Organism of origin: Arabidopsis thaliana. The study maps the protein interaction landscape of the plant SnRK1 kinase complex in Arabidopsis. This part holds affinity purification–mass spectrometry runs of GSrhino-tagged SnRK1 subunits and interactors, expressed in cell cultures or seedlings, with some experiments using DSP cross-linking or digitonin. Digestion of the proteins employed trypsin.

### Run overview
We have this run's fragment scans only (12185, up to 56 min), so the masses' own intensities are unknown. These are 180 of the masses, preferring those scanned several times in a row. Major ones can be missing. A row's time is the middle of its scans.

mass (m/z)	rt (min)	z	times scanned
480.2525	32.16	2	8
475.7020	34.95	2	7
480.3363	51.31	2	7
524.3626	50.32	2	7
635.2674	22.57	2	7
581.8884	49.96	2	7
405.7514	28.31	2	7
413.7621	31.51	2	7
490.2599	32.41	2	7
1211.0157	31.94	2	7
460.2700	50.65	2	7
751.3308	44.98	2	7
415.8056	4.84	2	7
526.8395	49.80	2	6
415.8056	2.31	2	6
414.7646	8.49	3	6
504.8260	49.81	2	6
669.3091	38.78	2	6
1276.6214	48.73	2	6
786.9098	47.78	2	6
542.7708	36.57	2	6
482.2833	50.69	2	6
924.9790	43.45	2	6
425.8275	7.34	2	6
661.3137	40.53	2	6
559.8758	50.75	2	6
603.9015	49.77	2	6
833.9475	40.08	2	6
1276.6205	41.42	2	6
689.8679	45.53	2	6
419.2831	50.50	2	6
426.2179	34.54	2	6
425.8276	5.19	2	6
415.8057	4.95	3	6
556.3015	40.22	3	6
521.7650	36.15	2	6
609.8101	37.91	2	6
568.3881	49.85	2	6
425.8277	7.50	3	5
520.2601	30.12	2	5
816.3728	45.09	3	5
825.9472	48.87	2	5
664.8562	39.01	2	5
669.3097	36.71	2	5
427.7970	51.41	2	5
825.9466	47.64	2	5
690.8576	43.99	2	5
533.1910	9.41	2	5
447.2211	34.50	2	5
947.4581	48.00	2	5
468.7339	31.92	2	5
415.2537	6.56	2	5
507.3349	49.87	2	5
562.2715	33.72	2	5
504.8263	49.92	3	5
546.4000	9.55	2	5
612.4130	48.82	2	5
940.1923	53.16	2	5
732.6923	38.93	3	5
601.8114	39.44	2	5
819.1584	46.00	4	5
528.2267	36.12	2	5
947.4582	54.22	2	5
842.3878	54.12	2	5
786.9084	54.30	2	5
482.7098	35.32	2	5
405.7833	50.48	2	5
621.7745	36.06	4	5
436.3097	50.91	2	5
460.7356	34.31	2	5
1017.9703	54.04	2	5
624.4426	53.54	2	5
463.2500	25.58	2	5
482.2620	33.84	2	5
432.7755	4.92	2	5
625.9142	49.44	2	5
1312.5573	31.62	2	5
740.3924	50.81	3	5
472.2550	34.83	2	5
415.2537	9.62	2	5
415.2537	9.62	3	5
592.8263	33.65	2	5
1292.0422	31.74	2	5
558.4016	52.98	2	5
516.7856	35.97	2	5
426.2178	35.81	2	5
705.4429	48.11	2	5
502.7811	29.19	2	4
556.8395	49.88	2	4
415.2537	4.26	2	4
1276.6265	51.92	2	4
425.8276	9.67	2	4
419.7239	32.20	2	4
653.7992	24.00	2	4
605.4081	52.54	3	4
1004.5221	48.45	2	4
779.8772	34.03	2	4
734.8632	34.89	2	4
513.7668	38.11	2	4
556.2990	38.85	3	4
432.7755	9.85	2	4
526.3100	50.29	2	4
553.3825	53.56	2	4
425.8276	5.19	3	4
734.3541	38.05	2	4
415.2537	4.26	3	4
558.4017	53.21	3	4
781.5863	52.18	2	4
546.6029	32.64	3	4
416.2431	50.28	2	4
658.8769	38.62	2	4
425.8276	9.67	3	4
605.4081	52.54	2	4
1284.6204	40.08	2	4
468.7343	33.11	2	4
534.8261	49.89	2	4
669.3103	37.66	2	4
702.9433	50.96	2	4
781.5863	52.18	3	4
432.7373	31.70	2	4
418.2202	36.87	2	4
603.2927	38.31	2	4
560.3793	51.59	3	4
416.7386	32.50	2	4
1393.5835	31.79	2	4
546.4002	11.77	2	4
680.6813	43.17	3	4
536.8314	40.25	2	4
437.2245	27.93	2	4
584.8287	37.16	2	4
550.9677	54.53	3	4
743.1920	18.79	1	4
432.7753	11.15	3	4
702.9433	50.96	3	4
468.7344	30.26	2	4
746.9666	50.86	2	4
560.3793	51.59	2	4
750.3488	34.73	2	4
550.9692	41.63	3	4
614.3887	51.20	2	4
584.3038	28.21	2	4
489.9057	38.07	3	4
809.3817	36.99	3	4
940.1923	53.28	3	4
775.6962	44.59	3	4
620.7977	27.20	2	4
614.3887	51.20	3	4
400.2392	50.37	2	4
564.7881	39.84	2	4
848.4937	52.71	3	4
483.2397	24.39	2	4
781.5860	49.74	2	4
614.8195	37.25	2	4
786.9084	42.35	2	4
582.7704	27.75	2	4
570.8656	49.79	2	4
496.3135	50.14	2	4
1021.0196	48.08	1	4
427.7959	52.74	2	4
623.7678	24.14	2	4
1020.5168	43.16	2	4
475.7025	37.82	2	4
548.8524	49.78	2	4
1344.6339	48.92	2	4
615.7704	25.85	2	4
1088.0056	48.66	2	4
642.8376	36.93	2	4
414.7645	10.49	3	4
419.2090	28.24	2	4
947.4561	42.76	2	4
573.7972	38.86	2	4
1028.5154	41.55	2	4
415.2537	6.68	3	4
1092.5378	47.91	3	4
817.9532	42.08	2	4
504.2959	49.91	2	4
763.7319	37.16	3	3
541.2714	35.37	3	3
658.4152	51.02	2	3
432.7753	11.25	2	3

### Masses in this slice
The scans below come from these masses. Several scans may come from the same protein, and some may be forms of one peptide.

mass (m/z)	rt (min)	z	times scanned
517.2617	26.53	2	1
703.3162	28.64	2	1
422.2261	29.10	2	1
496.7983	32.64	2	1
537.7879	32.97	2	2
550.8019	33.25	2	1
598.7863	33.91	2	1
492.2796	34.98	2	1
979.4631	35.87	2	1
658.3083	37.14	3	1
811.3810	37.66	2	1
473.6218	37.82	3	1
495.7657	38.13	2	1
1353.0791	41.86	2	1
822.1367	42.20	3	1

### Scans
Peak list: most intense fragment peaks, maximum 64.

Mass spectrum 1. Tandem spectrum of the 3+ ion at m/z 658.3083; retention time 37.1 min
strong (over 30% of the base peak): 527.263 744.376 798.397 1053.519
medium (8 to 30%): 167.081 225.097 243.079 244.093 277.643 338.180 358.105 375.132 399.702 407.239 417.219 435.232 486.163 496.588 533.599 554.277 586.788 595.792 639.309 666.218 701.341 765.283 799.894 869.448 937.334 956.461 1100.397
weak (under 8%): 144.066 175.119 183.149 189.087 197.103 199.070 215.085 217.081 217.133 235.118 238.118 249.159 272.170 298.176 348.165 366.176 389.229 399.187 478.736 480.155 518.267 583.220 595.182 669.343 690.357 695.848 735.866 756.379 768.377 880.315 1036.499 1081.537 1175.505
Peptide candidates: {"(pyro)-QMDQPLSHPSAPFHGNAR": "99%"}
From: Transcription or splicing factor-like protein (Q9LHC3)
Peak identities:
y1	175.119
int. SH-28	197.103
a2	215.085
int. SH	225.097
int. HP	235.118
b2	243.079
int. DQ	244.093
y5^2+	277.643
int. PLS	298.176
int. LSH	338.180
b3	358.105
int. MDQ	375.132
y7^2+	399.702
y4	417.219
int. PLSH	435.232
y9^2+	478.736
b4	486.163
y10^2+	527.263
y5	554.277
b5	583.220
y11-18^2+	586.788
y11^2+	595.792
y12^2+	639.309
y13^2+	695.848
y6	701.341
y14-17^2+	735.866
y14^2+	744.376
y7	798.397
y15-17^2+	799.894
y9	956.461
y10-17	1036.499
y10	1053.519
b11	1175.505

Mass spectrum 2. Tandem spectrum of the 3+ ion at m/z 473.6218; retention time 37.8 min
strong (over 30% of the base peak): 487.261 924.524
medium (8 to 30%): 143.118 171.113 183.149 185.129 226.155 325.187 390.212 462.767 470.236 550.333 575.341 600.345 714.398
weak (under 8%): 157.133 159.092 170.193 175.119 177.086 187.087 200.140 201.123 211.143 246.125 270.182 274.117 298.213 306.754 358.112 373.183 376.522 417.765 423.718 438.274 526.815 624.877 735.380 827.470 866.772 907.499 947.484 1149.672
Peptide candidates: {"VAVPKPINLPSQR": "99%"}
From: Protein MODIFIER OF SNC1 1 (MOS1, Q9SB63)
Peak identities:
a2	143.118
b2	171.113
y1	175.119
int. PI-28	183.149
int. PI	211.143
int. PK	226.155
b3	270.182
int. PIN	325.187
y3-17	373.183
y3	390.212
int. PINL	438.274
y8^2+	462.767
y4-17	470.236
y4	487.261
y9^2+	526.815
b11-17^2+	550.333
y10^2+	575.341
y5	600.345
y11^2+	624.877
y6	714.398
y7	827.470
y8-17	907.499
y8	924.524
y10	1149.672

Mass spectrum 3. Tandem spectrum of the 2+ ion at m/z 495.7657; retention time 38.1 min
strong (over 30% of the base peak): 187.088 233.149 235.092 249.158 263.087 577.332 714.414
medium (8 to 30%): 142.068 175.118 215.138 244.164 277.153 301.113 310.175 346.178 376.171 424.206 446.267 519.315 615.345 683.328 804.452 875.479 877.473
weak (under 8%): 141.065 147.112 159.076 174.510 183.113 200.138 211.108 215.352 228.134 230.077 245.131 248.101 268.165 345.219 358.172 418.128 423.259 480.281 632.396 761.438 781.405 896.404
Peptide candidates: {"ADNLPGLYK": "99%"}
From: Midasin (MDN1, A0A1P8AUY4)
Peak identities:
y1	147.112
a2	159.076
int. LPG	268.165
b3	301.113
y2	310.175
y3	423.259
y4	480.281
y5	577.332
y7	804.452

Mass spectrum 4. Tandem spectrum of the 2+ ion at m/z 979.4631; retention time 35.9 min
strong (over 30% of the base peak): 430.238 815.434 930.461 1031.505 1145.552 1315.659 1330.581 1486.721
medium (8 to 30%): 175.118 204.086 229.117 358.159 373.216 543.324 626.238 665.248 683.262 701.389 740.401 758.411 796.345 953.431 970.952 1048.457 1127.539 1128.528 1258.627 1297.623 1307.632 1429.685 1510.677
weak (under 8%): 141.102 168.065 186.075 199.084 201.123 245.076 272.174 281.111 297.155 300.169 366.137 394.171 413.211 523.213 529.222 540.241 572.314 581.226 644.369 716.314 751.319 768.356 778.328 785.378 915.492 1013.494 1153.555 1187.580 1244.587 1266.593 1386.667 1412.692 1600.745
Peptide candidates: {"LDENGNGLNTN(deam)GGGTIGPTR": "99%"}
From: UBP1-associated protein 2C (UBA2C, Q9LKA4)
Peak identities:
y1	175.118
a2	201.123
b2	229.117
int. DE	245.076
b3	358.159
y3	373.216
y4-17	413.211
y4	430.238
b5	529.222
y5	543.324
b6-17	626.238
y6	644.369
b7-17	683.262
y7	701.389
y8-18	740.401
y8	758.411
b8-17	796.345
y9	815.434
y10	930.461
precursor-17^2+	970.952
y11-18	1013.494
y11	1031.505
y12-18	1127.539
y12-17	1128.528
y12	1145.552
y13	1258.627
y14	1315.659
y15	1429.685
y16	1486.721
b16-18	1510.677
y17	1600.745

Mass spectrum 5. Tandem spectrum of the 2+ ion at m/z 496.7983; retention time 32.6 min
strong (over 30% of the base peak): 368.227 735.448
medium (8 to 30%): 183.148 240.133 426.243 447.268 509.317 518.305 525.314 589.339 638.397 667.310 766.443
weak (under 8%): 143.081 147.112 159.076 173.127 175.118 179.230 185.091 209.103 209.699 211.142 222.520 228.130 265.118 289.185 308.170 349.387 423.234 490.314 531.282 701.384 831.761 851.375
Peptide candidates: {"ASVPLVHAAK": "99%"}
From: Endonuclease or glycosyl hydrolase (AN1_LOCUS16600, A0A654FJZ8)
Peak identities:
int. AA	143.081
y1	147.112
b2	159.076
int. PL-28	183.148
int. HA	209.103
int. PL	211.142
b3-18	240.133
y3	289.185
int. VHA	308.170
y7^2+	368.227
y4	426.243
int. PLVH	447.268
int. PLVHA	518.305
y5	525.314
int. PLVHAA	589.339
y6	638.397
y7	735.448

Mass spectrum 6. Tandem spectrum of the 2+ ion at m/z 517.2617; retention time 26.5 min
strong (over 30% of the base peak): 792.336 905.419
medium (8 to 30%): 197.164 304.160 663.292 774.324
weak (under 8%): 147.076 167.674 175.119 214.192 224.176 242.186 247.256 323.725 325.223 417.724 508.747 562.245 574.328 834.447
Peptide candidates: {"KIETEEER": "99%"}
From: Protein PAF1 homolog (VIP2, F4HQA1)
Peak identities:
y1	175.119
a2	214.192
b2-18	224.176
b2	242.186
y2	304.160
precursor-17^2+	508.747
y4	562.245
y5	663.292
y6-18	774.324
y6	792.336
y7	905.419

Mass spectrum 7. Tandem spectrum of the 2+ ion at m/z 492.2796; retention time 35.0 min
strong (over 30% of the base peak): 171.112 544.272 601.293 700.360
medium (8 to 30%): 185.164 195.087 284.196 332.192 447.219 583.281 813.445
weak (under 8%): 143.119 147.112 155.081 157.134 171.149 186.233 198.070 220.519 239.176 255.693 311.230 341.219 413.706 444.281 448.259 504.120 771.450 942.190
Peptide candidates: {"IGLGDPAVNK": "65%", "something else": "35%"}
From: Bifunctional inhibitor/plant lipid transfer protein/seed storage helical domain-containing protein (AN1_LOCUS7698, A0A654ESF6), if the peptide is right
Peak identities:
a2	143.119
y1	147.112
b2	171.112
b3	284.196
b4	341.219
y7	700.360
y8	813.445

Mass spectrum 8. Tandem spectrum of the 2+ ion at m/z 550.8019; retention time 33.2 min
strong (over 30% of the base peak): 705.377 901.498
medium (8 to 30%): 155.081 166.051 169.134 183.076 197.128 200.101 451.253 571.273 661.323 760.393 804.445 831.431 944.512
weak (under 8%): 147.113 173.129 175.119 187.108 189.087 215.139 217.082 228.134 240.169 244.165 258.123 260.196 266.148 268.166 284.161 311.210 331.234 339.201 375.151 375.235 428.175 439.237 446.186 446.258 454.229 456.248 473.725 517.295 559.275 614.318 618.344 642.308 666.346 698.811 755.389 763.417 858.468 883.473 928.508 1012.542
Peptide candidates: {"AQPVSTADALK": "99%"}
From: Monothiol glutaredoxin-S17 (GRXS17, Q9ZPH2)
Peak identities:
y1	147.113
int. PV-28	169.134
b2-17	183.076
int. VS	187.108
int. ST	189.087
int. PV	197.128
b2	200.101
y2	260.196
int. PVS-18	266.148
int. PVS	284.161
y3	331.234
int. STAD	375.151
y4	446.258
y9^2+	451.253
y5	517.295
int. PVSTAD	571.273
y6	618.344
y7	705.377
y8	804.445
y9	901.498
y10-17	1012.542

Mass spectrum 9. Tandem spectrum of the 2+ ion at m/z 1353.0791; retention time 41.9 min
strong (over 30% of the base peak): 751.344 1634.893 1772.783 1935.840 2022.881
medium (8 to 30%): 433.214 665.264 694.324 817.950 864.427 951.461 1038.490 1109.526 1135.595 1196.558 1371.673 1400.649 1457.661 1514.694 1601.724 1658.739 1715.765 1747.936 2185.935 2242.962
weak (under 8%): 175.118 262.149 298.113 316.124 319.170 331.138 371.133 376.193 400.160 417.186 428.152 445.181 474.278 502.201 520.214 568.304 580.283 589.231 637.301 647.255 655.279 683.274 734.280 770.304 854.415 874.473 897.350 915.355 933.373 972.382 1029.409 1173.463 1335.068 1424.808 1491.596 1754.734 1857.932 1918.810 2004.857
Peptide candidates: {"GGGGSFGYSYGGGSGGGFSASSLGGGFGGGSR": "99%"}
From: Keratin, type I cytoskeletal 9 (KRT9, P35527, Homo sapiens) (or a close relative), a common contaminant
Peak identities:
y1	175.118
y2	262.149
b5-18	298.113
b5	316.124
y3	319.170
y4	376.193
y5	433.214
b6-18	445.181
b7-18	502.201
b7	520.214
y6	580.283
y7	637.301
a8	655.279
b8-18	665.264
b8	683.274
y8	694.324
y9	751.344
b9	770.304
y10	864.427
b10-18	915.355
b10	933.373
y11	951.461
b11-18	972.382
b12-18	1029.409
y12	1038.490
y13	1109.526
b14-18	1173.463
y14	1196.558
y16	1400.649
y17	1457.661
b18-18	1491.596
y18	1514.694
y19	1601.724
y20	1658.739
y21	1715.765
y22	1772.783
y23-17	1918.810
y23	1935.840
y24-18	2004.857
y24	2022.881
y25	2185.935
y26	2242.962

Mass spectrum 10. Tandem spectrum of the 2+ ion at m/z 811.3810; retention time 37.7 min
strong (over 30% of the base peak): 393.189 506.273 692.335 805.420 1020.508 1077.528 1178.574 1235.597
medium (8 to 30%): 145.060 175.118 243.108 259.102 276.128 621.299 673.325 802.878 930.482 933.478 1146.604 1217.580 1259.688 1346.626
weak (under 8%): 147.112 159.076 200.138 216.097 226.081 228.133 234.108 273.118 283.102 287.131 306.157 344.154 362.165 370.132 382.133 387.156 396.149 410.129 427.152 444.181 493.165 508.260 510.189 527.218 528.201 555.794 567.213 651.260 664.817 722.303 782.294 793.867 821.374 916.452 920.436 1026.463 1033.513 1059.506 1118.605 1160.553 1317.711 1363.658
Peptide candidates: {"SGNQGTGSQIADISMR": "99%"}
From: UBP1-associated protein 2C (UBA2C, Q9LKA4)
Peak identities:
b2	145.060
int. GT	159.076
y1	175.118
int. SQ	216.097
int. NQ	243.108
b3	259.102
int. GSQ	273.118
int. QGT	287.131
y2	306.157
int. QGTG	344.154
b4-17	370.132
b4	387.156
y3	393.189
b5-17	427.152
b5	444.181
y4	506.273
b6-18	527.218
b6-17	528.201
y5	621.299
y13-18^2+	673.325
y6	692.335
y7	805.420
y8-17	916.452
y8	933.478
y9	1020.508
y10	1077.528
y11	1178.574
y12-18	1217.580
y12	1235.597
y13-17	1346.626
y13	1363.658

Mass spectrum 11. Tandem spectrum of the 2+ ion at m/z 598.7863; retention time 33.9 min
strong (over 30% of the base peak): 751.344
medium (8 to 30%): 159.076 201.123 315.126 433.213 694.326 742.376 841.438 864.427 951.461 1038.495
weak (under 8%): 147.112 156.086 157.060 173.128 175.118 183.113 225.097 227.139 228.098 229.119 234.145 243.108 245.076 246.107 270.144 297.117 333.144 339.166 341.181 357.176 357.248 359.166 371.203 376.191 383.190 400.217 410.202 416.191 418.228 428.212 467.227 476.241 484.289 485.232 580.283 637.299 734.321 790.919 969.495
Against scan 9, this peptide measures about 1508.59 Da lighter. The peaks in common include scan 9's y5, y6, y7, y8, y9, y10, y11 and y12.
Peptide candidates: {"SASSLGGGFGGGSR": "99%"}
From: Keratin, type I cytoskeletal 9 (KRT9, P35527, Homo sapiens) (or a close relative), a common contaminant
Peak identities:
b2	159.076
int. SL-28	173.128
y1	175.118
int. SL-18	183.113
int. SL	201.123
b3-18	228.098
b3	246.107
b4-18	315.126
b4	333.144
y4-17	359.166
y4	376.191
y5-17	416.191
b5-18	428.212
y5	433.213
y11-18^2+	467.227
y11^2+	476.241
b6-18	485.232
y6	580.283
y7	637.299
y8	694.326
y9-17	734.321
y9	751.344
y10	864.427
y11	951.461
y12	1038.495

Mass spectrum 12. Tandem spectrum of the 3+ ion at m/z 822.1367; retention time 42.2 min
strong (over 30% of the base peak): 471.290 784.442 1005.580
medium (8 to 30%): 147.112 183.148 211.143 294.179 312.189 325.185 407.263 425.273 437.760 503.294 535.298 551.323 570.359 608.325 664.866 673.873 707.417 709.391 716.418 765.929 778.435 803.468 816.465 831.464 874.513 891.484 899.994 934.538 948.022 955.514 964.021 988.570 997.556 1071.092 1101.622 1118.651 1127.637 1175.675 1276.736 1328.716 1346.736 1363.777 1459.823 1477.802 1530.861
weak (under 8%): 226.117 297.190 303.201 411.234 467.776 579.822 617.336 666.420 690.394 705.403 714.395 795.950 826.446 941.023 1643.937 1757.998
Peptide candidates: {"IPLTIQHALNSTGIALNHVPAGVK": "99%"}
From: Endonuclease or glycosyl hydrolase (AN1_LOCUS16600, A0A654FJZ8)
Peak identities:
y1	147.112
a2	183.148
b2	211.143
int. PAG	226.117
int. PLT-18	294.179
y3	303.201
int. PLT	312.189
int. VPAG	325.185
b4-18	407.263
y8^2+	411.234
b4	425.273
b8^2+	437.760
y9^2+	467.776
y5	471.290
y10^2+	503.294
b10^2+	551.323
y6	570.359
b13-18^2+	664.866
b6	666.420
b13^2+	673.873
y7-17	690.394
y7	707.417
y21^3+	714.395
b15^2+	765.929
y23^3+	784.442
y16^2+	795.950
b7	803.468
precursor-17^3+	816.465
y17^2+	831.464
b8	874.513
y18-17^2+	891.484
y18^2+	899.994
y9	934.538
b18^2+	948.022
y19-17^2+	955.514
y19^2+	964.021
b19^2+	997.556
y10	1005.580
y21^2+	1071.092
b10	1101.622
y11	1118.651
y22^2+	1127.637
y12	1175.675
y13	1276.736
b13-18	1328.716
b13	1346.736
y14	1363.777
b14	1459.823
y15	1477.802
b15	1530.861
b16	1643.937
b17	1757.998

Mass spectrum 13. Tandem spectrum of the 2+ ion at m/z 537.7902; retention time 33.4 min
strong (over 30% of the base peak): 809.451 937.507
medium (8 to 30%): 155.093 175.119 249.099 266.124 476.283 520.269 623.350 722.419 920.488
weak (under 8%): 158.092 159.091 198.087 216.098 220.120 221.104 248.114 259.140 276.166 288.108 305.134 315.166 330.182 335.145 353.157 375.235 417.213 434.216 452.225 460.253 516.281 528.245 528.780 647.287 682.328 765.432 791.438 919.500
Peptide candidates: no confident match

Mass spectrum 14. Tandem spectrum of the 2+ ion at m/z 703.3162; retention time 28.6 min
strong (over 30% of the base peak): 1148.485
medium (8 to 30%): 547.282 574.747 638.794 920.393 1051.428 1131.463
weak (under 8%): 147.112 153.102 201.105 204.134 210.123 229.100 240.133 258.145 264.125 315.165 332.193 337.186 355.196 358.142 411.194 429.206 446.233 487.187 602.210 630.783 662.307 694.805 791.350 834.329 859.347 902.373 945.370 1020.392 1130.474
Peptide candidates: {"(ac)-SKPMEEDTNQGK": "99%"}
From: Small nuclear ribonucleoprotein Sm D2 (At2g47640, Q8RUH0)
Peak identities:
y1	147.112
int. PM-28	201.105
y2	204.134
int. PM	229.100
b2-18	240.133
b2	258.145
y3-17	315.165
y3	332.193
b3-18	337.186
b3	355.196
int. PME	358.142
y4-17	429.206
y4	446.233
int. PMEE	487.187
y5	547.282
y10^2+	574.747
int. PMEED	602.210
y11^2+	638.794
y6	662.307
precursor-17^2+	694.805
y7	791.350
b7	859.347
y8	920.393
y9	1051.428
y10-18	1130.474
y10-17	1131.463
y10	1148.485

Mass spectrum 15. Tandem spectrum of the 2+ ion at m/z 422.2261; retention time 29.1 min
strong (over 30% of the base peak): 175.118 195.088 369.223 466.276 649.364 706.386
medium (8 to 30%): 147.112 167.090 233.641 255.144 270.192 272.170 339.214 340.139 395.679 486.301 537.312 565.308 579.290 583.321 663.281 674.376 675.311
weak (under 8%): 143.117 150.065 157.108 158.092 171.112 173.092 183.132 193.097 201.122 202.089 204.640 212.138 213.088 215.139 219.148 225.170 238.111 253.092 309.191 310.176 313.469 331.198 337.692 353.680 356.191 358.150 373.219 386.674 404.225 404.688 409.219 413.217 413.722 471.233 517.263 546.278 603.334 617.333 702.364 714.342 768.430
Peptide candidates: {"HGYITPR": "99%"}
From: Midasin (MDN1, A0A1P8AUY4)
Peak identities:
y1-18	157.108
y1-17	158.092
a2	167.090
y1	175.118
b2	195.088
int. IT	215.139
y2-17	255.144
y2	272.170
b3-18	340.139
y3-17	356.191
b3	358.150
y3	373.219
precursor-18^2+	413.217
b4	471.233
y4	486.301
y5	649.364
y6	706.386

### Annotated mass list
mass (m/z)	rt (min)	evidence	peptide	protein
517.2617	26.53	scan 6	KIETEEER	VIP2
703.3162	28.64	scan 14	(ac)-SKPMEEDTNQGK	Small nuclear ribonucleoprotein Sm D2 (Q8RUH0)
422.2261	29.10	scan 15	HGYITPR	MDN1
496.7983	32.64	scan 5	ASVPLVHAAK	Endonuclease or glycosyl hydrolase (A0A654FJZ8)
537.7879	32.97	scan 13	unassigned	-
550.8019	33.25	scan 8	AQPVSTADALK	GRXS17
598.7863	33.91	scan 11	SASSLGGGFGGGSR	KRT9 of Homo sapiens (or a close relative), a contaminant
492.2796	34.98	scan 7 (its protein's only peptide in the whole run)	IGLGDPAVNK (uncertain)	Bifunctional inhibitor/plant lipid transfer protein/seed storage helical domain-containing protein (A0A654ESF6), if the peptide is right (rests on one peptide)
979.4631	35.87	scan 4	LDENGNGLNTN(deam)GGGTIGPTR	UBA2C
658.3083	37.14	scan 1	(pyro)-QMDQPLSHPSAPFHGNAR	Transcription or splicing factor-like protein (Q9LHC3)
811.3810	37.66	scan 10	SGNQGTGSQIADISMR	UBA2C
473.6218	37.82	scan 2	VAVPKPINLPSQR	MOS1
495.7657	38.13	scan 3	ADNLPGLYK	MDN1
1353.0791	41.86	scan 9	GGGGSFGYSYGGGSGGGFSASSLGGGFGGGSR	KRT9 of Homo sapiens (or a close relative), a contaminant
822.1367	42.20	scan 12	IPLTIQHALNSTGIALNHVPAGVK	Endonuclease or glycosyl hydrolase (A0A654FJZ8)

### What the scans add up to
- Scans 3 and 15: 2 peptides of Midasin (MDN1, A0A1P8AUY4). These scans cover residues 1262-1268 and 3522-3530 of its 5400 residues.
- Scans 4 and 10: 2 peptides of UBP1-associated protein 2C (UBA2C, Q9LKA4). These scans cover residues 9-28 and 152-167 of its 404 residues.
- Scans 5 and 12: 2 peptides of Endonuclease or glycosyl hydrolase (AN1_LOCUS16600, A0A654FJZ8). These scans cover residues 78-101 and 156-165 of its 673 residues.
- Scans 9 and 11: 2 peptides of Keratin, type I cytoskeletal 9 (KRT9, P35527, Homo sapiens), a common contaminant. These scans cover residues 64-95 of its 623 residues.